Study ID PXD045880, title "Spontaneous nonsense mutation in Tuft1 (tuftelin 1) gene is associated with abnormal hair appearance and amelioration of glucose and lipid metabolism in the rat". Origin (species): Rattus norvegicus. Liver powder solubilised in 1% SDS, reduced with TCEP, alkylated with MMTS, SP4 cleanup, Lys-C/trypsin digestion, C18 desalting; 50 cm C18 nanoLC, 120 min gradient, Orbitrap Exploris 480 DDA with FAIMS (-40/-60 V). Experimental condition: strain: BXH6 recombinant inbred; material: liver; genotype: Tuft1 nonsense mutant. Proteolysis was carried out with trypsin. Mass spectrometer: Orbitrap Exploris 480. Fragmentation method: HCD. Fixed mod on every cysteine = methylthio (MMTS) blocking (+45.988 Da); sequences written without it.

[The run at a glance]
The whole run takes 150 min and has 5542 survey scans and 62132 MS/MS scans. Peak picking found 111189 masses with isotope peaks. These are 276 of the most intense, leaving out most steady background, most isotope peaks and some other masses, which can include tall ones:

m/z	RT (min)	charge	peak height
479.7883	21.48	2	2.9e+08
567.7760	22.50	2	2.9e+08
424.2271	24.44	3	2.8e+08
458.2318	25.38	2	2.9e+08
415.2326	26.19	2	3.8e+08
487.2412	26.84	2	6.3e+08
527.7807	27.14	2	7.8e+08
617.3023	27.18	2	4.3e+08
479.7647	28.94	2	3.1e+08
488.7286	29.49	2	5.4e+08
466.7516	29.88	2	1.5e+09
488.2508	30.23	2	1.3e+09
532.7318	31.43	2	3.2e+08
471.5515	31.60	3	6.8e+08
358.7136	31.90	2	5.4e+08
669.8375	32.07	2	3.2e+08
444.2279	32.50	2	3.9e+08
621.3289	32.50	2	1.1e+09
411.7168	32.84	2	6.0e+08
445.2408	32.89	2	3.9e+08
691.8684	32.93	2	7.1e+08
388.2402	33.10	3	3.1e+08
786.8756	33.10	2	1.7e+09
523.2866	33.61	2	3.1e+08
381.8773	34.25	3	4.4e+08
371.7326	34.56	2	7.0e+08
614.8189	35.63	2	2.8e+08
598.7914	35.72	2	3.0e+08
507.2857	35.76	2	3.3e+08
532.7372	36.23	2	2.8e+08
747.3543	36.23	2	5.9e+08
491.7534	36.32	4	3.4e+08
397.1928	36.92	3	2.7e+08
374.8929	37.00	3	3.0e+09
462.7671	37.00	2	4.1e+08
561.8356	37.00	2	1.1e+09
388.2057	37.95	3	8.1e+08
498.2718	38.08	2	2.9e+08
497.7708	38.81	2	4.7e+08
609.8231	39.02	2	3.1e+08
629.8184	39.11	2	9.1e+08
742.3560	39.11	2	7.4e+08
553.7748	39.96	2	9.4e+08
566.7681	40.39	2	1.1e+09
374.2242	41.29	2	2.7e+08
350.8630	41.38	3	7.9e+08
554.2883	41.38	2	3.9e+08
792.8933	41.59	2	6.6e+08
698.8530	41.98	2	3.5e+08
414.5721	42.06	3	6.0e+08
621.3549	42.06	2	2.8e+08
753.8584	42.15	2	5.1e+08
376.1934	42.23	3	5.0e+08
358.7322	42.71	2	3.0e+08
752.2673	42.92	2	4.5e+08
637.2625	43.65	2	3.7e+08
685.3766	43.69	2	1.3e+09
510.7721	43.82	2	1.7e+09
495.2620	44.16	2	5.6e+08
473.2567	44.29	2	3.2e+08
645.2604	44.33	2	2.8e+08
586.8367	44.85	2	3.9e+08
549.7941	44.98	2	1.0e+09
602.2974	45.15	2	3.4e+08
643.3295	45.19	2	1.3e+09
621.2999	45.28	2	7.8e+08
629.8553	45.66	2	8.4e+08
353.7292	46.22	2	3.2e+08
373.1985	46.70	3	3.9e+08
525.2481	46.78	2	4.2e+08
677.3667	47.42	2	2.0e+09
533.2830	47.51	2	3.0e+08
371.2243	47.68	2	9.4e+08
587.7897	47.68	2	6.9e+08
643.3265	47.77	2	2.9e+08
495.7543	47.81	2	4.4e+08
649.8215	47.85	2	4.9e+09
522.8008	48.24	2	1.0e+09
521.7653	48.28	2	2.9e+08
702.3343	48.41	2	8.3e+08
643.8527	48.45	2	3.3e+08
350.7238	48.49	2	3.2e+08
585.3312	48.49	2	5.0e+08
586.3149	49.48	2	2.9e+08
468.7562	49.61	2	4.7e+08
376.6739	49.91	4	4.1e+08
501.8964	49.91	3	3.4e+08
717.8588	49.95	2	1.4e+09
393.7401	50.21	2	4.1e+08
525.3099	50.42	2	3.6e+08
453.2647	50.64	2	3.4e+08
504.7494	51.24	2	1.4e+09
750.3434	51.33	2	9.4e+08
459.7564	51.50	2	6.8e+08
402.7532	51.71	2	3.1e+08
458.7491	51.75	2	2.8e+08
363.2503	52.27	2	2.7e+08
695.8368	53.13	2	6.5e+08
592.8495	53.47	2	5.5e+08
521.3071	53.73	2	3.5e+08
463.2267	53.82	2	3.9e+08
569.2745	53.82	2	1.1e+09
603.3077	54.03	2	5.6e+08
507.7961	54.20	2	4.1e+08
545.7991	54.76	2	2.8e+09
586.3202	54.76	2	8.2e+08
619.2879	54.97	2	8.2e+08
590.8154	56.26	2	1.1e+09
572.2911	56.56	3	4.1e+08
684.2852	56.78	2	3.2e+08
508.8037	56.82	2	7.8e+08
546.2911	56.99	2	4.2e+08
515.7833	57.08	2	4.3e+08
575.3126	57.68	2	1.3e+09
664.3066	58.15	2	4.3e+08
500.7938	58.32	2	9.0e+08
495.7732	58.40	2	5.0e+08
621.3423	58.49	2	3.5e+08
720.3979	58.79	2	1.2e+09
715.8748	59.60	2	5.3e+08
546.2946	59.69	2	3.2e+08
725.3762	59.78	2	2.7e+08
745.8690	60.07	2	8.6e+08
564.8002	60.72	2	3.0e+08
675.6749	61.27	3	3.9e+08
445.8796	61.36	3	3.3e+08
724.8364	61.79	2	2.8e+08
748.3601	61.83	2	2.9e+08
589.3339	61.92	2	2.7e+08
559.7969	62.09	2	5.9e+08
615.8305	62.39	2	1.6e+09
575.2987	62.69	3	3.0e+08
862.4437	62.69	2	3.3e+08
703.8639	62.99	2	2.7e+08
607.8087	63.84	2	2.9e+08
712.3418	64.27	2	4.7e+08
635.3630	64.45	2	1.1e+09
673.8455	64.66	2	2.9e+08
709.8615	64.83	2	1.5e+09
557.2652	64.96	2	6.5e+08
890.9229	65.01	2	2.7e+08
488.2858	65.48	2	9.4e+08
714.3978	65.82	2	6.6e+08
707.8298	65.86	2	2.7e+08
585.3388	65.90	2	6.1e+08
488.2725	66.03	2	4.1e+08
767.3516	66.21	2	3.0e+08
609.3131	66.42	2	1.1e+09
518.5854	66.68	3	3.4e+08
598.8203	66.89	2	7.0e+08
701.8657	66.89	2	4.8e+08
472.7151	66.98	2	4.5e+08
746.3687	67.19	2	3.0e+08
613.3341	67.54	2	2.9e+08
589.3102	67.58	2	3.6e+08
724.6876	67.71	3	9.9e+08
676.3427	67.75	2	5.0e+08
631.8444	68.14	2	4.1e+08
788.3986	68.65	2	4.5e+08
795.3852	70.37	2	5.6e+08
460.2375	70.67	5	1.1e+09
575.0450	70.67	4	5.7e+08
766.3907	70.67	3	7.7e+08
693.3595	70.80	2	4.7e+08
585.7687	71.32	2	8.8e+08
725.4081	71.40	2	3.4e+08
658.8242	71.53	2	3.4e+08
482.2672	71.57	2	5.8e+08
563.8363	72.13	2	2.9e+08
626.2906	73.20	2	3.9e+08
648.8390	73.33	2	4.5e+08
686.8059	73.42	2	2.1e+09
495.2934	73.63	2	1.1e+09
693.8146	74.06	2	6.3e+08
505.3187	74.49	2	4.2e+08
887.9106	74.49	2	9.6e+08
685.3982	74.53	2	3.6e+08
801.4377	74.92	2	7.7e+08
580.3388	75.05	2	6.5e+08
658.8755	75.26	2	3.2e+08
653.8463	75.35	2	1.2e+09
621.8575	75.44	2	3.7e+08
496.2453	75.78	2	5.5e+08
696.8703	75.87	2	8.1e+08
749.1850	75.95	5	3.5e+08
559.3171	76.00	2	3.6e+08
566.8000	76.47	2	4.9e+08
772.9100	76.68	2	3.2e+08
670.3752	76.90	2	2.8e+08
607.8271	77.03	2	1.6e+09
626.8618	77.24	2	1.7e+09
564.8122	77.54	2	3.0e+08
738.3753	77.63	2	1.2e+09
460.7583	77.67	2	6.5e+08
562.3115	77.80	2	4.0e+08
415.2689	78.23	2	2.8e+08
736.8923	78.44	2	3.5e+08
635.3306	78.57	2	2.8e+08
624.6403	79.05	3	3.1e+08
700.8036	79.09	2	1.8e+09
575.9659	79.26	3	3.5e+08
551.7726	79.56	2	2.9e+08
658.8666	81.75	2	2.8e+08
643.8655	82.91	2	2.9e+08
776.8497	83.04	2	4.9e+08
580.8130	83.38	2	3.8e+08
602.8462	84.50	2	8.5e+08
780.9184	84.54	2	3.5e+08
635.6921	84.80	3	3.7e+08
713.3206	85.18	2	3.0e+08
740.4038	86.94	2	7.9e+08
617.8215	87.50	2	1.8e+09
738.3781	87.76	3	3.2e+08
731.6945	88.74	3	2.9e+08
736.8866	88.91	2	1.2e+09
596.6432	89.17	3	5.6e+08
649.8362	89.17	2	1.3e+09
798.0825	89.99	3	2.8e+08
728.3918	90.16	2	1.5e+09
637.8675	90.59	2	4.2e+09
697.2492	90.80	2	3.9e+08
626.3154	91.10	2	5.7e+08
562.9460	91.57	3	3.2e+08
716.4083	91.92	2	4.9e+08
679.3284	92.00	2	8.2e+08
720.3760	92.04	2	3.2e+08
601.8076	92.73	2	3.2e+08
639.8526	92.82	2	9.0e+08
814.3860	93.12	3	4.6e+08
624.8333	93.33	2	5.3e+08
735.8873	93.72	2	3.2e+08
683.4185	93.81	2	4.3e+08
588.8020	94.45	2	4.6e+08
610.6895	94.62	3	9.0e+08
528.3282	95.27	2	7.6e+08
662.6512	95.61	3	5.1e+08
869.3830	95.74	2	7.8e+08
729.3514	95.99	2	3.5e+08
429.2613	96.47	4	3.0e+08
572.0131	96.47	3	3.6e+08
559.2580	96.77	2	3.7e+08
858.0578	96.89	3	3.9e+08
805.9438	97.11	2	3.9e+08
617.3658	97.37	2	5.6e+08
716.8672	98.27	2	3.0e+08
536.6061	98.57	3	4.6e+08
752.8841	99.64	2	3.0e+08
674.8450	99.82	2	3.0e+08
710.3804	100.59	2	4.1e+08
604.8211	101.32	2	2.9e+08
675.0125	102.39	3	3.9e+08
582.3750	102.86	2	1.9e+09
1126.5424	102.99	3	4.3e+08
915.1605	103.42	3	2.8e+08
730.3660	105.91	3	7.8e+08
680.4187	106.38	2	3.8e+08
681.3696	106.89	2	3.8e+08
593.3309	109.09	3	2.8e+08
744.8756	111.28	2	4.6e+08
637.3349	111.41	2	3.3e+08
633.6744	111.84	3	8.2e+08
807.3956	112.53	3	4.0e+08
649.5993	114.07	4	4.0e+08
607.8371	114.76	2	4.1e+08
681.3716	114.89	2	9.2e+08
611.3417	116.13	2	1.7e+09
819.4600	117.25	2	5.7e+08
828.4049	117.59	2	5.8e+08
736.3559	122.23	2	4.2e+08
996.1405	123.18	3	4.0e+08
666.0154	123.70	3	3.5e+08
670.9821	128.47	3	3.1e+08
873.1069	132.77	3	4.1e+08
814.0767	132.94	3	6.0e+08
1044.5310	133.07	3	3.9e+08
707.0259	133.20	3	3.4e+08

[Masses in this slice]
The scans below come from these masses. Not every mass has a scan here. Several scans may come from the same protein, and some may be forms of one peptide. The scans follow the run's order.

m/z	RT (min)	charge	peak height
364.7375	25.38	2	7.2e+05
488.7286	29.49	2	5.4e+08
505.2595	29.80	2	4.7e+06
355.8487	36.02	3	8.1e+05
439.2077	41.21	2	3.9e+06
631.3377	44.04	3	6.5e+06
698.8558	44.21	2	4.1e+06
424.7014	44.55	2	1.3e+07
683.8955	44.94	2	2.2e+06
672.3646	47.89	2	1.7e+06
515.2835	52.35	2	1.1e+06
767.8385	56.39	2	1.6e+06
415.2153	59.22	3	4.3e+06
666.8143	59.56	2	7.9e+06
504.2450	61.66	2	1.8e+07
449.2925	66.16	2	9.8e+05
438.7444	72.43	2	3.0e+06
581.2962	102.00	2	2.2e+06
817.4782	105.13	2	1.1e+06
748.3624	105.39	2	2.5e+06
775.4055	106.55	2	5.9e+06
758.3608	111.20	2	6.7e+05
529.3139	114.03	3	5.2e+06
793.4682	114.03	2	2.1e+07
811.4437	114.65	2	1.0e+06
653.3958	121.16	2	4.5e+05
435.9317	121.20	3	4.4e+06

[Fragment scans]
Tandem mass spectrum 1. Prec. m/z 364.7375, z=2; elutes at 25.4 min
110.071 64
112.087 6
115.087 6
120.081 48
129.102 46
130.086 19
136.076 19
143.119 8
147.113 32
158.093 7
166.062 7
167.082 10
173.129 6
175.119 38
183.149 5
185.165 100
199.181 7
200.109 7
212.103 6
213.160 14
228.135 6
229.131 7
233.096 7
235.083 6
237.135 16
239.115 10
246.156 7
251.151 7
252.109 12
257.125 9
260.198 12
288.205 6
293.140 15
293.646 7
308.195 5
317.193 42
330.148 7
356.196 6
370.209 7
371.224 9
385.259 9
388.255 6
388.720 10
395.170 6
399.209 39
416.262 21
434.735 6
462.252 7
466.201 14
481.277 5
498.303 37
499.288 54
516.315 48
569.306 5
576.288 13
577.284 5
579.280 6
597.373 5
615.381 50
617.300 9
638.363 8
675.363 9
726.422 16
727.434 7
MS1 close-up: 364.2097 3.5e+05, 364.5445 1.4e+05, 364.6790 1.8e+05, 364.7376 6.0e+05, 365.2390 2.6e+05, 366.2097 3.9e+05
Fragment annotation: {"a_2": 185.165, "y_5-NH3": 499.288, "y_6": 615.381, "y_5": 516.315, "y_1-H2O": 129.102, "y_1": 147.113, "y_1-NH3": 130.086, "b_2": 213.160, "y_2": 260.198, "int(GAQ)": 257.125, "int(GAQI)": 370.209, "y_3": 388.255, "int(VGA)": 228.135, "y_6++": 308.195}
Hits:
1. LVGAQIK 70%
2. LGVAQIK 5%
Two adjacent residues could be the other way round.

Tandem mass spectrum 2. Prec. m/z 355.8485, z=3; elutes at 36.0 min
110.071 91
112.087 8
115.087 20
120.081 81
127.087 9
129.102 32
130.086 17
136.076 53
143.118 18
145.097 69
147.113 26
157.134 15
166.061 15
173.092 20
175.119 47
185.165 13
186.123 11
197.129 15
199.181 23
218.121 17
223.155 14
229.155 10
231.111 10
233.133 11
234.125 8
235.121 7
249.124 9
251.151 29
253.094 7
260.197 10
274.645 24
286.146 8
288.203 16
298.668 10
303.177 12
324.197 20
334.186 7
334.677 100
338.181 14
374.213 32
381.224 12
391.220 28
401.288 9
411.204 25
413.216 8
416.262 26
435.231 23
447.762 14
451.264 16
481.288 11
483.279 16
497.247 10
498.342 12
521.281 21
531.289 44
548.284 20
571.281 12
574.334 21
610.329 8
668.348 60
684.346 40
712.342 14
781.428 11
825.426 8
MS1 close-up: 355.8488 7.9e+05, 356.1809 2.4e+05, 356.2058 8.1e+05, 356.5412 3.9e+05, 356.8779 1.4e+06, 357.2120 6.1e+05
Fragment annotation: {"imm. H": 110.071, "imm. F": 120.081, "imm. Y": 136.076, "y_1": 175.119, "y_5": 684.346, "y_3": 374.213, "y_6++": 411.204, "y_4": 521.281, "y_2": 303.177, "imm. R-NH3": 112.087}
Hits:
1. MLHYFAQR 99%
Probable second peptide in the scan: TALIHDGLAR (3+), giving b_2 173.092, y_4 416.262, y_5 531.289, y_6 668.348, y_7 781.428

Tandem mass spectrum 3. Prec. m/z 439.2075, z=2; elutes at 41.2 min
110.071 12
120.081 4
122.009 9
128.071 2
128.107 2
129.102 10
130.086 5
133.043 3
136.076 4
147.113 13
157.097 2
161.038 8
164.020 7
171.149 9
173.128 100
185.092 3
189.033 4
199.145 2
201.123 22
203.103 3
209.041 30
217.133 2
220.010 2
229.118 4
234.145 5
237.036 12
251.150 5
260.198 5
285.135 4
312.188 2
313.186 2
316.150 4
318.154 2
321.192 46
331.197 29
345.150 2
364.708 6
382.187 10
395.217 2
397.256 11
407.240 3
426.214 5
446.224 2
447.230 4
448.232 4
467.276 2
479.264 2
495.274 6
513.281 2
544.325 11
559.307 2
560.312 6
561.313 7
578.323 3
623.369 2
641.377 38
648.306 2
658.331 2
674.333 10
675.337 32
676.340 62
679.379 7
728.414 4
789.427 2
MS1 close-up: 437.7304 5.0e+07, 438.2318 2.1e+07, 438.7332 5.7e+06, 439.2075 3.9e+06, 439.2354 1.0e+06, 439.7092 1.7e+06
Fragment annotation: {"y_5++": 321.192, "y_5": 641.377, "a_2": 209.041, "y_1": 147.113, "b_2": 237.036, "imm. H": 110.071, "y_4": 544.325, "y_3": 397.256, "int(PFH)": 382.187, "y_1-H2O": 129.102, "a_1": 122.009, "int(PFHL)": 495.274, "y_6++": 364.708, "y_2": 260.198, "y_1-NH3": 130.086, "imm. F": 120.081, "y_6": 728.414}
Hits:
1. CSPFHLK 99%

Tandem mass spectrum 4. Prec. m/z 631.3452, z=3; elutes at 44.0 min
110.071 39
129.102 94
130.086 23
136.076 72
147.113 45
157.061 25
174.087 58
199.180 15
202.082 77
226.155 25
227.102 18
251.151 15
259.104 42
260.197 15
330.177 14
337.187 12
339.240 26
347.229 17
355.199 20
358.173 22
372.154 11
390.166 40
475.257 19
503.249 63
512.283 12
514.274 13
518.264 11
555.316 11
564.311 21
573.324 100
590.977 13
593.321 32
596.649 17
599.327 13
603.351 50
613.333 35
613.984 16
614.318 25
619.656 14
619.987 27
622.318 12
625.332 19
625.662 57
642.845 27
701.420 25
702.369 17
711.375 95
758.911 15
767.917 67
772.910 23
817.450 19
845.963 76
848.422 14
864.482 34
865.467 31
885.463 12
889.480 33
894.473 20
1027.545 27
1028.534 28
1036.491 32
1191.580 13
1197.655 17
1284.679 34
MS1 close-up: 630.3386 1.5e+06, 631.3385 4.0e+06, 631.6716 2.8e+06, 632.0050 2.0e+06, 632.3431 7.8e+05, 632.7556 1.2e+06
Fragment annotation: {"y_5": 573.324, "y_12++": 711.375, "y_1-H2O": 129.102, "b_2": 202.082, "y_15++": 845.963, "imm. Y": 136.076, "y_13++": 767.917, "a_2": 174.087, "p-NH3+++": 625.662, "y_1": 147.113, "b_3": 259.104, "imm. H": 110.071, "y_11": 1284.679, "y_7": 864.482, "y_16++": 889.480, "y_16+++": 593.321, "y_8": 1027.545, "y_11++": 642.845, "y_6": 701.420, "int(KP)": 226.155, "y_1-NH3": 130.086, "b_4": 358.173, "y_15+++": 564.311, "int(KPE)": 355.199, "y_14++": 817.450, "p-H2O+++": 625.332, "int(PE)": 227.102, "y_10": 1197.655, "y_12-H2O++": 702.369, "y_3": 347.229, "y_2": 260.197, "int(IH)": 251.151, "y_13-H2O++": 758.911, "b_9-NH3": 848.422, "a_4": 330.177, "y_8++": 514.274, "y_10++": 599.327, "b_11": 1191.580, "int(KPE-H2O)": 337.187, "y_5-H2O": 555.316, "int(YKPE)": 518.264}
Hits:
1. NSGVIHSGIYYKPESLK 90%

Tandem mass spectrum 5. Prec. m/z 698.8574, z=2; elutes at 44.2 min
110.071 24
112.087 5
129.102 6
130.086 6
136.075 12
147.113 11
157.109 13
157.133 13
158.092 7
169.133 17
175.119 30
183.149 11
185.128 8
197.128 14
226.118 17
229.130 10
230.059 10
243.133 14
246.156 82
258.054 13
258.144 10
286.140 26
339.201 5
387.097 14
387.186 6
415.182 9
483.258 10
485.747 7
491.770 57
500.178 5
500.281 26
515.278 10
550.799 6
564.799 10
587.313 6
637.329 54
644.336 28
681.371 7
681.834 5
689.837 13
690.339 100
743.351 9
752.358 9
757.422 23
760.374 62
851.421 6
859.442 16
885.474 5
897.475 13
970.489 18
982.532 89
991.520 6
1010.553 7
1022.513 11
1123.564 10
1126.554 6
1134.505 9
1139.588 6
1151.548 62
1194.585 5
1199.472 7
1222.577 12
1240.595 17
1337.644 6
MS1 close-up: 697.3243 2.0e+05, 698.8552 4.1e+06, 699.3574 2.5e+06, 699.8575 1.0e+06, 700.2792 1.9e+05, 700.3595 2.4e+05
Fragment annotation: {"p-NH3++": 690.339, "y_2": 246.156, "b_6": 760.374, "b_9": 1151.548, "y_5": 637.329, "y_1": 175.119, "y_10": 1240.595, "b_7": 859.442, "y_1-H2O": 157.109, "imm. Y": 136.075, "b_10": 1222.577, "b_8": 1022.513, "y_2-NH3": 229.130, "b_6-NH3": 743.351, "y_6": 752.358, "y_1-NH3": 158.092, "y_9": 1126.554, "y_7": 851.421, "imm. R-NH3": 112.087, "a_10": 1194.585}
Hits:
1. RNFQVDVYEAR 99%

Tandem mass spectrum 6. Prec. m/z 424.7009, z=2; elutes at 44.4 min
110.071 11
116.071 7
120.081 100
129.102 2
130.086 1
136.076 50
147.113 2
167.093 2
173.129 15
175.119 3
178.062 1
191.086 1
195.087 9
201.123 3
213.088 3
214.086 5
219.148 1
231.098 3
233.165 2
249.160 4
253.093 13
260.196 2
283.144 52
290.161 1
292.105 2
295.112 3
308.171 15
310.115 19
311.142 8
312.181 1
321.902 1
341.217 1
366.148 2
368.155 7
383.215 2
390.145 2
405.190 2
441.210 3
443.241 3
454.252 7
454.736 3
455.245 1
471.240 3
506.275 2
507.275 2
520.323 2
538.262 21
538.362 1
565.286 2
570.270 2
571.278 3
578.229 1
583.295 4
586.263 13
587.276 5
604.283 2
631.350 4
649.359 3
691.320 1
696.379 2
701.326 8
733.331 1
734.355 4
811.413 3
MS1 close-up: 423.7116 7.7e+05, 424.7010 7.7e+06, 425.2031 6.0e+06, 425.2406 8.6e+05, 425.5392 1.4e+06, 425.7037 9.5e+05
Fragment annotation: {"imm. F": 120.081, "a_2": 283.144, "imm. Y": 136.076, "y_5": 538.262, "int(GHD)": 310.115, "int(IGH)": 308.171, "int(HD)": 253.093, "imm. H": 110.071, "int(GH)": 195.087, "y_6": 701.326, "b_2": 311.142, "y_3": 368.155, "y_1": 116.071, "y_2": 231.098, "y_2-H2O": 213.088, "int(GH-CO)": 167.093, "b_6": 733.331}
Hits:
1. FYIGHDP 90%

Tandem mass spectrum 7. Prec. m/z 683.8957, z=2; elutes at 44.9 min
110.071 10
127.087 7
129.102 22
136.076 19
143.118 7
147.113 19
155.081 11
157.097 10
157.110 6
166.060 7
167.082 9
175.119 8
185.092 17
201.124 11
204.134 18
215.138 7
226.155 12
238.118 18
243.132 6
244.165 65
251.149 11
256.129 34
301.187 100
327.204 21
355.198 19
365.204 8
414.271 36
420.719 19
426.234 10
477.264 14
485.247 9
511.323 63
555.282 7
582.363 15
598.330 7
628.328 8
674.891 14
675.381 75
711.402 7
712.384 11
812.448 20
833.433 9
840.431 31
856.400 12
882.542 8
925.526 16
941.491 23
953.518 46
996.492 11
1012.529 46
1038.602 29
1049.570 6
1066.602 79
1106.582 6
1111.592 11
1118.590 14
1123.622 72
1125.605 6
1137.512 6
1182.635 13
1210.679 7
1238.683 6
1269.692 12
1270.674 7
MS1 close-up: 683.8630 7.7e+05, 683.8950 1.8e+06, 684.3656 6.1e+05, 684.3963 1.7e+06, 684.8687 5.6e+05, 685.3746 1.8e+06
Fragment annotation: {"y_3": 301.187, "b_9": 1066.602, "p-NH3++": 675.381, "b_10": 1123.622, "y_2": 244.165, "b_8": 953.518, "y_4": 414.271, "b_7": 840.431, "a_9": 1038.602, "y_1-H2O": 129.102, "y_1": 147.113, "b_7++": 420.719, "a_8": 925.526, "b_8++": 477.264, "p-H2O++": 674.891, "y_2-H2O": 226.155, "int(GP)": 155.081, "b_4": 485.247, "y_8": 882.542, "int(GP-CO)": 127.087, "y_11": 1210.679, "b_5": 598.330, "int(EL-CO)": 215.138, "b_9-NH3": 1049.570, "int(EL)": 243.132}
Hits:
1. RAQELNQLLGPK 99%

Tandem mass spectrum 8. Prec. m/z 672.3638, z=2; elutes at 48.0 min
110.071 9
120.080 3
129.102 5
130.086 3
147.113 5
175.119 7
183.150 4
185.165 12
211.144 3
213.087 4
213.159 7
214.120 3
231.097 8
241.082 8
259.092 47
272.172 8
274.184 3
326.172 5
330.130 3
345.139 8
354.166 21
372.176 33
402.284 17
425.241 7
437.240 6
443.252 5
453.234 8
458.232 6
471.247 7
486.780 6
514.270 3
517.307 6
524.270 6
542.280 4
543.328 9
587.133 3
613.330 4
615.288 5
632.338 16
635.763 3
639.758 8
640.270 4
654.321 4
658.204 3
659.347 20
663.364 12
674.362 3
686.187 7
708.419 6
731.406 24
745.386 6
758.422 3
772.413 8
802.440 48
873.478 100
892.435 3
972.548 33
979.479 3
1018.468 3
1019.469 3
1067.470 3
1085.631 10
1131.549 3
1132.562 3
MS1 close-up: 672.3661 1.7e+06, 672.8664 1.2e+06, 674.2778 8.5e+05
Fragment annotation: {"y_8": 873.478, "y_7": 802.440, "b_2": 259.092, "y_9": 972.548, "b_3": 372.176, "y_6": 731.406, "b_3-H2O": 354.166, "y_3": 402.284, "y_5": 632.338, "p-H2O++": 663.364, "int(LV-CO)": 185.165, "y_10": 1085.631, "y_10++": 543.328, "b_2-H2O": 241.082, "a_2": 231.097, "b_4-H2O": 453.234, "b_4": 471.247, "int(LV)": 213.159, "y_4": 517.307, "y_8++": 437.240, "b_5-H2O": 524.270, "y_9++": 486.780, "y_1": 147.113, "y_1-H2O": 129.102, "a_4": 443.252, "b_6": 613.330, "b_5": 542.280, "int(VDD)": 330.130, "y_1-NH3": 130.086}
Hits:
1. EELVAAVDDVRK 99%

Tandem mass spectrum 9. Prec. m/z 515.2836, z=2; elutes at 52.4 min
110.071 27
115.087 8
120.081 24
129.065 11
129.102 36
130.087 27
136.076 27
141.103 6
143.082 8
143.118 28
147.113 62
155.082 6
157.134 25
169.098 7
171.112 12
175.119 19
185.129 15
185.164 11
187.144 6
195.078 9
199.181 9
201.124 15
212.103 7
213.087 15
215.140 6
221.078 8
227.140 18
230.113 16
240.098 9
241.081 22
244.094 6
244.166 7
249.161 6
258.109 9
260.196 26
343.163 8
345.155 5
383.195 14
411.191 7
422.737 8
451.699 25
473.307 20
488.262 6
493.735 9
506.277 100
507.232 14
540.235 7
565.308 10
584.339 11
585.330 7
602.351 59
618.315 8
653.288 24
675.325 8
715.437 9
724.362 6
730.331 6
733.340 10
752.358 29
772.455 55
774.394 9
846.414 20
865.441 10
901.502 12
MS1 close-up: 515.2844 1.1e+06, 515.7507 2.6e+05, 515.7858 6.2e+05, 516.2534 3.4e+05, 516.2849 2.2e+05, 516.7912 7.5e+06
Fragment annotation: {"p-H2O++": 506.277, "y_1": 147.113, "y_5": 602.351, "y_7": 772.455, "y_1-H2O": 129.102, "b_7-H2O": 752.358, "int(GL-CO)": 143.118, "y_1-NH3": 130.087, "y_2": 260.196, "b_6-H2O": 653.288, "b_2-NH3": 241.081, "y_4": 473.307, "a_2": 230.113, "y_8": 901.502, "int(GL)": 171.112, "y_5-H2O": 584.339, "b_8-H2O": 865.441, "y_6": 715.437, "b_2-H2O": 240.098, "b_2": 258.109, "int(ENV)": 343.163, "b_5-NH3": 540.235, "b_4-NH3": 411.191, "y_5-NH3": 585.330, "int(EN)": 244.094}
Hits:
1. QEGLENVLK 99%

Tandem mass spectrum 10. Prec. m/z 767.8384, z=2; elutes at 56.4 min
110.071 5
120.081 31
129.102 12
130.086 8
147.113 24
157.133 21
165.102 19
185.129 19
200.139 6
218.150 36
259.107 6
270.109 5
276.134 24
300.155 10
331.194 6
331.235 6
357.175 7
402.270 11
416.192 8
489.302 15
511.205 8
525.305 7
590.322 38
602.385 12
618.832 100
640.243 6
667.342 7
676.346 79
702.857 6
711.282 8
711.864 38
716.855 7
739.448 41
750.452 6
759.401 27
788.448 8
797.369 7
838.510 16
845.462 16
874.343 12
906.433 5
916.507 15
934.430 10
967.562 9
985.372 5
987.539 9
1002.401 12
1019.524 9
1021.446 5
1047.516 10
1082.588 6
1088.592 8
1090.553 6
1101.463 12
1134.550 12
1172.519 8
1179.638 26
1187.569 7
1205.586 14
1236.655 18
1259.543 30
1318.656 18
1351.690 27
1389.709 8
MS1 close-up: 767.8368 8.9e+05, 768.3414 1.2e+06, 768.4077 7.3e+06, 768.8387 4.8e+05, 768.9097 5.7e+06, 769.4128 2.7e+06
Fragment annotation: {"imm. F": 120.081, "y_11": 1259.543, "y_1": 147.113, "b_2": 276.134, "y_1-H2O": 129.102, "y_9": 1101.463, "y_7": 874.343, "y_8": 1002.401, "y_10": 1172.519, "y_6": 711.282, "y_4": 511.205, "y_1-NH3": 130.086, "b_4-H2O": 416.192, "y_5": 640.243, "b_2-NH3": 259.107, "y_8-NH3": 985.372}
Hits:
1. FQSAVQYAECQSK 99%
Probable second peptide in the scan: LADGPDEVHLSAIAK (2+), giving b_2 185.129, y_2 218.150, b_3 300.155, y_3 331.235, b_4 357.175, y_4 402.270, y_5 489.302, y_6 602.385, y_7 739.448, b_8 797.369, y_8 838.510, b_9 934.430, y_9 967.562, b_10 1047.516, y_10 1082.588, y_11 1179.638, b_12 1205.586, y_12 1236.655, b_13 1318.656, y_13 1351.690, b_14 1389.709

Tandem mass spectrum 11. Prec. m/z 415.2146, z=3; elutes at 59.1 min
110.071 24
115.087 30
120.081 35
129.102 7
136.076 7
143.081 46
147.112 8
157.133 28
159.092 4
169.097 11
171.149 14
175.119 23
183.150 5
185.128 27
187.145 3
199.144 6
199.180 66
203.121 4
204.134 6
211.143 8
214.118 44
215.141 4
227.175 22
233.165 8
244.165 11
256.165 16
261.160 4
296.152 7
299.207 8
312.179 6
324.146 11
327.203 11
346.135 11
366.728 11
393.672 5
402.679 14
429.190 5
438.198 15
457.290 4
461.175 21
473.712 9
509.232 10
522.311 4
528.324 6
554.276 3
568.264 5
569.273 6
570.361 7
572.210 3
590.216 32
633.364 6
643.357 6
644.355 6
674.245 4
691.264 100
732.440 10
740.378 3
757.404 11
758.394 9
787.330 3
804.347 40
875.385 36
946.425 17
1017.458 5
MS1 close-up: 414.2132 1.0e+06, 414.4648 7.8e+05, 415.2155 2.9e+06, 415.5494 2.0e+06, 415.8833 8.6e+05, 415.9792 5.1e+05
Fragment annotation: {"y_5": 691.264, "a_2": 199.180, "int(AA)": 143.081, "int(AAA)": 214.118, "y_6": 804.347, "y_7": 875.385, "y_4": 590.216, "int(AA-CO)": 115.087, "int(LA-CO)": 157.133, "int(LA)": 185.128, "imm. H": 110.071, "y_1": 175.119, "b_2": 227.175, "y_3": 461.175, "y_8": 946.425, "int(LAA)": 256.165, "y_7++": 438.198, "y_6++": 402.679, "y_5++": 346.135, "int(LAAA)": 327.203, "y_9++": 509.232, "y_8++": 473.712, "y_2": 312.179, "y_9": 1017.458, "y_6-H2O++": 393.672, "y_7-H2O++": 429.190, "int(LT)": 215.141, "y_4-H2O": 572.210, "int(LT-CO)": 187.145}
Hits:
1. ILAAALTECHR 99%

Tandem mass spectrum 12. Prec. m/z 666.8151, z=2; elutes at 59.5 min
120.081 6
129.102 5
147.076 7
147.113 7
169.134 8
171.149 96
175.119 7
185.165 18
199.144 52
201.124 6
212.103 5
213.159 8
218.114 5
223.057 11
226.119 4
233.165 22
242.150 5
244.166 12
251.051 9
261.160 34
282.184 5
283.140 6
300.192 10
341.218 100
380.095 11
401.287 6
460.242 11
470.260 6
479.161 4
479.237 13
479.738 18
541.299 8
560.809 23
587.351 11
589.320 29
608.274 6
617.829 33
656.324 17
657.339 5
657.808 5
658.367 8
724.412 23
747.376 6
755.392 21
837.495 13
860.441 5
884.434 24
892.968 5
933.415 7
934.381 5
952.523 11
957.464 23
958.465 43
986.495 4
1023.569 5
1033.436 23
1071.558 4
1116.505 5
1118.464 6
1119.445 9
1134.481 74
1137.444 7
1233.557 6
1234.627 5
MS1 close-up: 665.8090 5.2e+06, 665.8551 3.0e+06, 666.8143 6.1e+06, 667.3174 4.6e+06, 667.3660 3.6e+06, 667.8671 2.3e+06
Fragment annotation: {"y_3": 341.218, "a_2": 171.149, "y_10": 1134.481, "b_2": 199.144, "y_8": 884.434, "y_9": 1033.436, "y_7": 755.392, "y_6": 656.324, "y_2": 244.166, "int(TC-CO)": 223.057, "int(TCE)": 380.095, "b_3": 300.192, "int(TC)": 251.051, "y_5": 541.299, "y_1": 147.113, "int(VT)": 201.124, "y_11-H2O++": 608.274, "y_11": 1233.557, "y_4": 470.260, "p-H2O++": 657.808, "y_1-H2O": 129.102, "b_3-H2O": 282.184, "int(VTCE)": 479.161}
Hits:
1. VVTCEVDAEPPK 99%

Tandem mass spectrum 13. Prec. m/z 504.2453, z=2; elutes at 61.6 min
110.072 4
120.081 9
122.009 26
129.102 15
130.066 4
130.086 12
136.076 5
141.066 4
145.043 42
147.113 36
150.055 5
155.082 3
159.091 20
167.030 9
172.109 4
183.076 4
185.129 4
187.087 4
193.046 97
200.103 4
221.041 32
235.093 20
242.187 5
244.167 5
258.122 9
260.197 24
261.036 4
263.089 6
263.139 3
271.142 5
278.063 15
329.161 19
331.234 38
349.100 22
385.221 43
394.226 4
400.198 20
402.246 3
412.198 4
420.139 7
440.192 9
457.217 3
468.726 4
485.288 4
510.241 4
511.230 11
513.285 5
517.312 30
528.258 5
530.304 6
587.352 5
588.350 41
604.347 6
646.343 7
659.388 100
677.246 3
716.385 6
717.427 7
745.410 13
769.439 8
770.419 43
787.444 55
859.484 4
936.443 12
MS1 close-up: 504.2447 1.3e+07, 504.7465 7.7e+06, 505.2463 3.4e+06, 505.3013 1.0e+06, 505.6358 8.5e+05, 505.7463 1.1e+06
Fragment annotation: {"y_6": 659.388, "a_2": 193.046, "y_7": 787.444, "y_7-NH3": 770.419, "y_5": 588.350, "y_3": 331.234, "y_1": 147.113, "b_2": 221.041, "y_4": 517.312, "y_2": 260.197, "b_3": 349.100, "int(AAWA)": 400.198, "imm. W": 159.091, "int(AAW)": 329.161, "y_1-H2O": 129.102, "int(CQ)": 278.063, "y_8": 936.443, "y_1-NH3": 130.086, "int(AW)": 258.122, "b_4": 420.139, "int(QAA)": 271.142, "y_2-H2O": 242.187, "int(QA)": 200.103, "int(AL)": 185.129, "y_7++": 394.226, "int(QA-CO)": 172.109, "y_8++": 468.726, "int(QAAW)": 457.217}
Hits:
1. ACQAAWALK 99%

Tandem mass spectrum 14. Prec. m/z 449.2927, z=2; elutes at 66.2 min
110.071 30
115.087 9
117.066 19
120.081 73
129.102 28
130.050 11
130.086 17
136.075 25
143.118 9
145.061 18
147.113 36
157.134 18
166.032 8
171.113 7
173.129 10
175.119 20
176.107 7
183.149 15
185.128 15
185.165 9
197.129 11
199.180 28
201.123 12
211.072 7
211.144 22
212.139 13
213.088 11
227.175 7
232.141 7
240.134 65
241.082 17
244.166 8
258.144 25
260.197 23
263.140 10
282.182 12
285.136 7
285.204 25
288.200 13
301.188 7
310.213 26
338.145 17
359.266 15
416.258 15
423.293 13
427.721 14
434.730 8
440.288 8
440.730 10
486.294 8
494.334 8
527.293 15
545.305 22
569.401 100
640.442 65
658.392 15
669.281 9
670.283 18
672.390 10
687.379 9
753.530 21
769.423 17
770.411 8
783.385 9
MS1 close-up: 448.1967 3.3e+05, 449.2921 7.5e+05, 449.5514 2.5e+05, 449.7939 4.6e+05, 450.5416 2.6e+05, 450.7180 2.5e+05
Fragment annotation: {"y_5": 569.401, "b_3-H2O": 240.134, "y_6": 640.442, "y_1": 147.113, "y_1-H2O": 129.102, "int(PLV)": 310.213, "b_3": 258.144, "y_5++": 285.204, "y_2": 260.197, "y_7": 753.530, "a_2": 117.066, "b_2": 145.061, "y_1-NH3": 130.086, "y_3": 359.266, "int(LAP)": 282.182, "p-H2O++": 440.288}
Hits:
1. GSLAPLVLK 99%

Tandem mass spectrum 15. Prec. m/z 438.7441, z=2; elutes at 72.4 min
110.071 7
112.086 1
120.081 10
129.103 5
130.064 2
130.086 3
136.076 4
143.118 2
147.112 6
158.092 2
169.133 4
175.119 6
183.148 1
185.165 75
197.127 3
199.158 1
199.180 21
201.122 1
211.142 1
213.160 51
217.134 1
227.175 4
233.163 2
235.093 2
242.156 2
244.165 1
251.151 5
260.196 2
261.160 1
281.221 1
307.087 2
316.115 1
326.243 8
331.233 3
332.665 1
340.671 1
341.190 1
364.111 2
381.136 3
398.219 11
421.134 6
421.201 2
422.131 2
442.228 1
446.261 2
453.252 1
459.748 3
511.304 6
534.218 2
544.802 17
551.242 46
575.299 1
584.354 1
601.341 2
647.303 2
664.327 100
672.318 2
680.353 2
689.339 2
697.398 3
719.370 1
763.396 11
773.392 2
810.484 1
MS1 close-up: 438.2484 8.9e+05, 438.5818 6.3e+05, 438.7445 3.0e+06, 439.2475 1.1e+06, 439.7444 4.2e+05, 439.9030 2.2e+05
Fragment annotation: {"y_6": 664.327, "a_2": 185.165, "b_2": 213.160, "y_5": 551.242, "int(LI-CO)": 199.180, "y_7": 763.396, "b_3": 326.243, "y_1": 175.119, "y_4-NH3": 421.134, "int(LI)": 227.175, "y_3": 381.136, "y_6-NH3": 647.303, "y_5-NH3": 534.218, "y_2-NH3": 307.087, "y_1-NH3": 158.092, "y_3-NH3": 364.111, "imm. R-NH3": 112.086, "y_6++": 332.665}
Hits:
1. LVLIGGCR 95%
Probable second peptide in the scan: IHFLLNEDALK (3+), giving y_1 147.112, b_2 251.151, y_2 260.196, y_3 331.233, b_3 398.219, y_4 446.261, b_4 511.304, y_5 575.299

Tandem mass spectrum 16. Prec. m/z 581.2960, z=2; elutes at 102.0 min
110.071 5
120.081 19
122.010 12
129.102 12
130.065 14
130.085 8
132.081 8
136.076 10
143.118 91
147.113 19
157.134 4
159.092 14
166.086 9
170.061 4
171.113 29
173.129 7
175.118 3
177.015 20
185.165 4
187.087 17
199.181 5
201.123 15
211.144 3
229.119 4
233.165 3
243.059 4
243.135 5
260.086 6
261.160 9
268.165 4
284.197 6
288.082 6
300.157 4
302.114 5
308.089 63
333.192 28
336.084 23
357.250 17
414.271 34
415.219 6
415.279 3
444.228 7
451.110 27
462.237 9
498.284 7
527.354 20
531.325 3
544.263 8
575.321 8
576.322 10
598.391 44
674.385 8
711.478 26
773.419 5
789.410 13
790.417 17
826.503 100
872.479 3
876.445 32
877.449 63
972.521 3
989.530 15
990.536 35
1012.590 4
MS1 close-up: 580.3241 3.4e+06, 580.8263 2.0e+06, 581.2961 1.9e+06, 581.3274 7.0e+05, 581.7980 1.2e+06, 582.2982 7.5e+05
Fragment annotation: {"y_8": 826.503, "a_2": 308.089, "y_6": 598.391, "y_4": 414.271, "b_3": 451.110, "y_7": 711.478, "b_2": 336.084, "y_5": 527.354, "y_1": 147.113, "y_3": 357.250, "int(DI-CO)": 201.123, "imm. W": 159.092, "y_1-H2O": 129.102, "a_1": 122.010, "y_1-NH3": 130.085, "y_9-NH3++": 498.284, "int(WD)": 302.114, "y_9": 1012.590, "int(DIA)": 300.157, "int(LGP)": 268.165, "int(DI)": 229.119, "int(PL)": 211.144}
Hits:
1. CWDIALGPLK 99%
Probable second peptide in the scan: GIISDVLEWK (2+), giving b_2 171.113, b_3 284.197, y_2 333.192, y_3 462.237, y_4 575.321, y_5 674.385, y_6 789.410, y_7 876.445, y_8 989.530

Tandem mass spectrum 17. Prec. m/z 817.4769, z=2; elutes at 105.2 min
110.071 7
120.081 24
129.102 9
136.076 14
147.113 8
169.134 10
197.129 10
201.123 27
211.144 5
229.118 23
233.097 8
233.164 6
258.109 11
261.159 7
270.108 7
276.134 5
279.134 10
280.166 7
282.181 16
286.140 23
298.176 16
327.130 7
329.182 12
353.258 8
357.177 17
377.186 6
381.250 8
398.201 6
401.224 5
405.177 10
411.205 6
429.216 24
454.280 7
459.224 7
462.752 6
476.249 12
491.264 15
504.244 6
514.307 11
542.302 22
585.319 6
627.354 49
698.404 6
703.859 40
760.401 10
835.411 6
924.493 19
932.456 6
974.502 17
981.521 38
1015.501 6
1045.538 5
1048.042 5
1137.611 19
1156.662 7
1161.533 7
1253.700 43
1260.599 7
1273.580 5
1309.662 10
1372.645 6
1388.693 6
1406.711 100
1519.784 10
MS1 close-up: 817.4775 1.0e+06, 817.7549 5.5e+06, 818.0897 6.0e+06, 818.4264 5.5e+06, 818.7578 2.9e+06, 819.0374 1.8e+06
Fragment annotation: {"y_12++": 627.354, "y_12": 1253.700, "imm. F": 120.081, "b_3": 282.181, "a_4": 353.258, "b_4": 381.250}
Hits:
1. APLVPPGSPVVNALFR 50%

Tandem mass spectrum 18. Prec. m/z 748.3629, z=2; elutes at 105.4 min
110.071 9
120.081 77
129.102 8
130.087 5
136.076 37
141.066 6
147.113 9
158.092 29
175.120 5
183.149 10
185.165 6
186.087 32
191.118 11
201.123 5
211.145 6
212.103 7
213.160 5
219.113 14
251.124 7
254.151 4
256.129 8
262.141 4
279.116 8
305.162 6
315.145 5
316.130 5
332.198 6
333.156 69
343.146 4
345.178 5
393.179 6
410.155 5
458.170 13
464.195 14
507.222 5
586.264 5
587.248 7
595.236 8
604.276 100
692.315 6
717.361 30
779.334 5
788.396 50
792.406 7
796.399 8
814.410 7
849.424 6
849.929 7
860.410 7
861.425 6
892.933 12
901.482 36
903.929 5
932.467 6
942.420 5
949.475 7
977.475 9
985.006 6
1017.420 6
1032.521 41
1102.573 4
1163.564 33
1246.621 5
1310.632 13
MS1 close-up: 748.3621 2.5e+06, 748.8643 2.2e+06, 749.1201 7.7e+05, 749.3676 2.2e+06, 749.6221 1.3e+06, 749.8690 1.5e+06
Fragment annotation: {"y_5": 604.276, "imm. F": 120.081, "b_3": 333.156, "y_7": 788.396, "y_9": 1032.521, "y_8": 901.482, "y_10": 1163.564, "b_2": 186.087, "y_6": 717.361, "a_2": 158.092, "b_4": 464.195, "int(AF)": 219.113, "y_11": 1310.632, "int(PNMD)": 458.170, "int(AF-CO)": 191.118, "int(LP-CO)": 183.149, "y_1": 147.113, "int(FM)": 279.116, "b_5": 595.236, "y_1-H2O": 129.102, "int(PN)": 212.103, "y_5-NH3": 587.248, "int(FM-CO)": 251.124, "a_3": 305.162, "int(LP)": 211.145, "y_3": 393.179, "y_5-H2O": 586.264, "int(FMM)": 410.155, "b_3-NH3": 316.130, "y_4": 507.222, "y_1-NH3": 130.087, "b_3-H2O": 315.145, "int(PNM)": 343.146, "y_2": 262.141}
Hits:
1. NAFMMIALPNMDK 99%

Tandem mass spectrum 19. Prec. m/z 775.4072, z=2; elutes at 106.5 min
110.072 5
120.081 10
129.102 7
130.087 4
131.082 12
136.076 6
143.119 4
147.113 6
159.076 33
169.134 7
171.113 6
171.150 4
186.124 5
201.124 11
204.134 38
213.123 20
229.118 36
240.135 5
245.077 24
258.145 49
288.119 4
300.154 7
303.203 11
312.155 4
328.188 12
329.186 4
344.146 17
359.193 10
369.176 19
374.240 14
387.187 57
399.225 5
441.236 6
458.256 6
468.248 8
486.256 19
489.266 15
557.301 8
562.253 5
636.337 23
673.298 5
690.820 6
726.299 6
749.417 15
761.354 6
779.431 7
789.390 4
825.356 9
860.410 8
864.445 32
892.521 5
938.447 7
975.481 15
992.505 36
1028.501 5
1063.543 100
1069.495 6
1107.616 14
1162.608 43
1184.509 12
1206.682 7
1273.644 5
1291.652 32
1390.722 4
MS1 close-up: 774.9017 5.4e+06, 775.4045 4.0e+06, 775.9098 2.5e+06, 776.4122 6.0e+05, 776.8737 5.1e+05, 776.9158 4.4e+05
Fragment annotation: {"y_10": 1063.543, "b_4": 387.187, "b_3": 258.145, "y_11": 1162.608, "y_2": 204.134, "y_9": 992.505, "int(VE)": 229.118, "b_2": 159.076, "y_12": 1291.652, "y_8": 864.445, "y_6": 636.337, "b_4-H2O": 369.176, "b_5": 486.256, "y_7": 749.417, "y_5": 489.266, "y_9-NH3": 975.481, "y_4": 374.240, "a_2": 131.082, "int(VEV)": 328.188, "int(VE-CO)": 201.124, "y_3": 303.203, "imm. F": 120.081, "a_4": 359.193, "b_5-H2O": 468.248, "int(AVE)": 300.154, "y_1-H2O": 129.102, "y_1": 147.113, "int(AV)": 171.113, "int(AVEV)": 399.225, "y_2-H2O": 186.124, "y_12-H2O": 1273.644, "b_3-H2O": 240.135, "int(AV-CO)": 143.119, "y_13": 1390.722, "y_1-NH3": 130.087}
Hits:
1. SAVEVAQDIFDAVGK as its M+1 isotope 90%

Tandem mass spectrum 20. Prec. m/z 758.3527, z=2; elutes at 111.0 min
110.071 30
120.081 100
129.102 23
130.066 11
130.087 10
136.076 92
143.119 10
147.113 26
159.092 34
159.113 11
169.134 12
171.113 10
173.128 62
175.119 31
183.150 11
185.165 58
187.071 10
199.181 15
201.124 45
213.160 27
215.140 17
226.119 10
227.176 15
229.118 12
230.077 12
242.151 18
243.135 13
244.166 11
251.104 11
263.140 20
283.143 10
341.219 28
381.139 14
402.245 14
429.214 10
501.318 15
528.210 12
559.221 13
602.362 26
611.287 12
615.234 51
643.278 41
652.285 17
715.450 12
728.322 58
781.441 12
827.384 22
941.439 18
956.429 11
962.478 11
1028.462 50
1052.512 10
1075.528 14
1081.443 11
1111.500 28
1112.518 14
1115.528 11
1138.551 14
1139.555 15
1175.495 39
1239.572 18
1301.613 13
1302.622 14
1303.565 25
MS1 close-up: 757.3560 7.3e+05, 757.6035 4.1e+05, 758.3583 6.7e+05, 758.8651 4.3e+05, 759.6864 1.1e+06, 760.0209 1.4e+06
Fragment annotation: {"imm. F": 120.081, "int(LS-CO)": 173.128, "a_2": 185.165, "y_6": 728.322, "y_5": 615.234, "y_9": 1028.462, "int(LS)": 201.124, "y_11-H2O++": 643.278, "y_10": 1175.495, "y_1": 175.119, "y_10-CH4SO": 1111.500, "b_3": 341.219, "b_2": 213.160, "y_11": 1303.565, "y_7": 827.384, "y_8": 941.439, "int(IQ)": 242.151, "y_11++": 652.285, "y_3": 381.139, "y_4": 528.210}
Hits:
1. VIQM[Oxidation]SNVLSFCGR 90%

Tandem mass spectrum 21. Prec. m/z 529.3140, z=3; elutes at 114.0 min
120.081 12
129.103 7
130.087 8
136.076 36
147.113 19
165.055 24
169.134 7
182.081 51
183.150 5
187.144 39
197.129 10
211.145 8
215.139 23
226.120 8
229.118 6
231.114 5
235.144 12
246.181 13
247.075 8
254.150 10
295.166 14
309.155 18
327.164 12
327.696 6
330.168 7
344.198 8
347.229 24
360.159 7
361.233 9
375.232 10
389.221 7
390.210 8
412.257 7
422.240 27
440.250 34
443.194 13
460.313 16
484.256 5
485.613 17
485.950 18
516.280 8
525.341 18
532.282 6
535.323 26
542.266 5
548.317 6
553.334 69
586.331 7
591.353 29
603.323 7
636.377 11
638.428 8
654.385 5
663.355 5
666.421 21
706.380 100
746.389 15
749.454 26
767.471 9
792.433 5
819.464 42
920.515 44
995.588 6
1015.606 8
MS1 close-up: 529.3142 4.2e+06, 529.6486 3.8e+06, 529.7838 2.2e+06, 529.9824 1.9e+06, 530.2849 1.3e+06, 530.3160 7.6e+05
Fragment annotation: {"y_6": 706.380, "b_6": 553.334, "y_8": 920.515, "y_7": 819.464, "int(TI-CO)": 187.144, "b_5": 440.250, "y_5": 591.353, "b_5-H2O": 422.240, "b_8-H2O": 749.454, "b_6-H2O": 535.323, "y_3": 347.229, "int(TI)": 215.139, "b_7": 666.421, "y_1": 147.113, "a_6": 525.341, "y_4": 460.313, "y_2": 246.181, "int(PAGT)": 327.164, "int(TI-H2O)": 197.129, "b_8": 767.471, "y_1-NH3": 130.087, "int(PAG)": 226.120, "int(DM)": 247.075, "b_2": 211.145, "int(TLD)": 330.168, "int(LDM)": 360.159, "y_1-H2O": 129.103, "a_5": 412.257, "int(LD)": 229.118, "a_2": 183.150}
Hits:
1. IPAGTILTLDMLTVK 99%

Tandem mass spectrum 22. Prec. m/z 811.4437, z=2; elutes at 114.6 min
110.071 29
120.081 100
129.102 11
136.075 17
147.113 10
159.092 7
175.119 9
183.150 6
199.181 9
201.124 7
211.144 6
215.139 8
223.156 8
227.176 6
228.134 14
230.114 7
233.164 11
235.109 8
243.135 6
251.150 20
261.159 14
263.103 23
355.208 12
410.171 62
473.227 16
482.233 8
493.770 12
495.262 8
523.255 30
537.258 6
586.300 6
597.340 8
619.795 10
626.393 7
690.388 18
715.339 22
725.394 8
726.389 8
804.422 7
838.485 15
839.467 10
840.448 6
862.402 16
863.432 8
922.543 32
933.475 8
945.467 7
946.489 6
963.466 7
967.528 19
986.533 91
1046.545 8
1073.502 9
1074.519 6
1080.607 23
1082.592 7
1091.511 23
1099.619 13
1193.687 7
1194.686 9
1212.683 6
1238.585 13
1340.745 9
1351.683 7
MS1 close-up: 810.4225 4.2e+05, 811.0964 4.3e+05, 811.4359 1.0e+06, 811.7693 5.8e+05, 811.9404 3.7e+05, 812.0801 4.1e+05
Fragment annotation: {"imm. F": 120.081, "y_9": 986.533, "b_3": 410.171, "b_4": 523.255, "b_2": 263.103, "y_6": 690.388, "int(FL)": 261.159, "y_10": 1099.619, "y_9++": 493.770, "y_1-H2O": 129.102, "int(FL-CO)": 233.164, "y_1": 147.113, "int(LL-CO)": 199.181, "y_11-H2O": 1194.686, "a_2": 235.109, "a_4": 495.262, "int(IS)": 201.124, "y_10-NH3": 1082.592, "b_7": 804.422, "int(LL)": 227.176, "int(LP)": 211.144, "int(LP-CO)": 183.150}
Hits:
1. DFFLLPAQPM[Oxidation]ISVK 99%

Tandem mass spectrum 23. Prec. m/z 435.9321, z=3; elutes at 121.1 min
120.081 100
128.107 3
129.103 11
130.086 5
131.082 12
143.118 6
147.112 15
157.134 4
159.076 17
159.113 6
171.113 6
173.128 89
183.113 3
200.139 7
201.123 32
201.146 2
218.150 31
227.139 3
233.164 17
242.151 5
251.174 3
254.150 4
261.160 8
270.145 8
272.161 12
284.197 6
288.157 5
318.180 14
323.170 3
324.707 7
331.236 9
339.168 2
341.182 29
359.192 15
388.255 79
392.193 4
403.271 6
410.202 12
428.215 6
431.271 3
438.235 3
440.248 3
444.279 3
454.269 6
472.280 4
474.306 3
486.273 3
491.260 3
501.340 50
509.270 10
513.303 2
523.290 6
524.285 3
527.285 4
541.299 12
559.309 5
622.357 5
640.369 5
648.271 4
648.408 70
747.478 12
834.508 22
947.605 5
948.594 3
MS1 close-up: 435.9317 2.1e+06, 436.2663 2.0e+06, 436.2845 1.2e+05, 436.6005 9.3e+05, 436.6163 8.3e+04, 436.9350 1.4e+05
Fragment annotation: {"imm. F": 120.081, "a_2": 173.128, "y_4": 388.255, "y_6": 648.408, "y_5": 501.340, "b_2": 201.123, "y_2": 218.150, "b_4-H2O": 341.182, "y_8": 834.508, "int(FL-CO)": 233.164, "int(SA)": 159.076, "b_4": 359.192, "y_1": 147.112, "int(FLG)": 318.180, "y_7": 747.478, "int(ISA)": 272.161, "b_6-H2O": 541.299, "int(SA-CO)": 131.082, "y_1-H2O": 129.103, "y_3": 331.236, "b_3-H2O": 270.145, "int(FL)": 261.160, "y_2-H2O": 200.139, "y_6++": 324.707, "int(LG)": 171.113, "b_5-H2O": 454.269, "int(LG-CO)": 143.118, "int(LGL)": 284.197, "b_3": 288.157, "y_1-NH3": 130.086, "b_7-H2O": 640.369, "int(GLA)": 242.151, "b_6": 559.309, "int(ISA-H2O)": 254.150, "b_5": 472.280, "y_5++": 251.174, "b_2-H2O": 183.113, "a_5": 444.279, "y_9++": 474.306}
Hits:
1. SISALSVFLGLAK 99%

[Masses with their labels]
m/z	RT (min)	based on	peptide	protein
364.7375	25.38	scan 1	LVGAQIK (uncertain)	-
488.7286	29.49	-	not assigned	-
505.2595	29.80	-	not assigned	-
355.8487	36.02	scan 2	MLHYFAQR	Manba
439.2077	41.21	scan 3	CSPFHLK	Kmo
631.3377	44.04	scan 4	NSGVIHSGIYYKPESLK	L2hgdh
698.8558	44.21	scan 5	RNFQVDVYEAR	Kmo
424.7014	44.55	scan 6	FYIGHDP	Ndufa6
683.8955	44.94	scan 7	RAQELNQLLGPK	Acy3
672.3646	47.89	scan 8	EELVAAVDDVRK	Ctnna1
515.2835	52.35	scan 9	QEGLENVLK	Jup
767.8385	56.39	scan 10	FQSAVQYAECQSK	Manba
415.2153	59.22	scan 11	ILAAALTECHR	Rangap1
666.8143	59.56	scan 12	VVTCEVDAEPPK	Comtd1
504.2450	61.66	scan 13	ACQAAWALK	Slc27a5
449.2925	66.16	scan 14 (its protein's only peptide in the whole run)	GSLAPLVLK	Nek3 (rests on one peptide)
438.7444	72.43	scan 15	LVLIGGCR	Alg11
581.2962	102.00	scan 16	CWDIALGPLK	Emc4
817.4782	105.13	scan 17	APLVPPGSPVVNALFR (only a guess)	Isyna1, if the peptide is right
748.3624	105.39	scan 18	NAFMMIALPNMDK	Kmo
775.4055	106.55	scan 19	SAVEVAQDIFDAVGK as its M+1 isotope	Dhrs7b
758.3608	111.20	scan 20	VIQM[Oxidation]SNVLSFCGR	Slc27a5
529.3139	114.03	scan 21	IPAGTILTLDMLTVK	Nans
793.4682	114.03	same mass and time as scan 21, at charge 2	IPAGTILTLDMLTVK	Nans
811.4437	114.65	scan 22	DFFLLPAQPM[Oxidation]ISVK	Kmo
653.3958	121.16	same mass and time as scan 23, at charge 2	SISALSVFLGLAK	Slc27a5
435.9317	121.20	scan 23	SISALSVFLGLAK	Slc27a5

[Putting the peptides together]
- Scans 2 and 10: 2 peptides of Beta-mannosidase (Manba, Q4FZV0). These scans cover residues 144-156 and 679-686 of its 881 residues.
- Scans 3, 5, 18 and 22: 4 peptides of Kynurenine 3-monooxygenase (Kmo, O88867). These scans cover residues 30-40, 219-231 and 276-296 of its 478 residues.
- Scans 13, 20 and 23: 3 peptides of Long-chain fatty acid transport protein 5 (Slc27a5, Q9ES38). These scans cover residues 152-160, 184-196 and 312-324 of its 690 residues.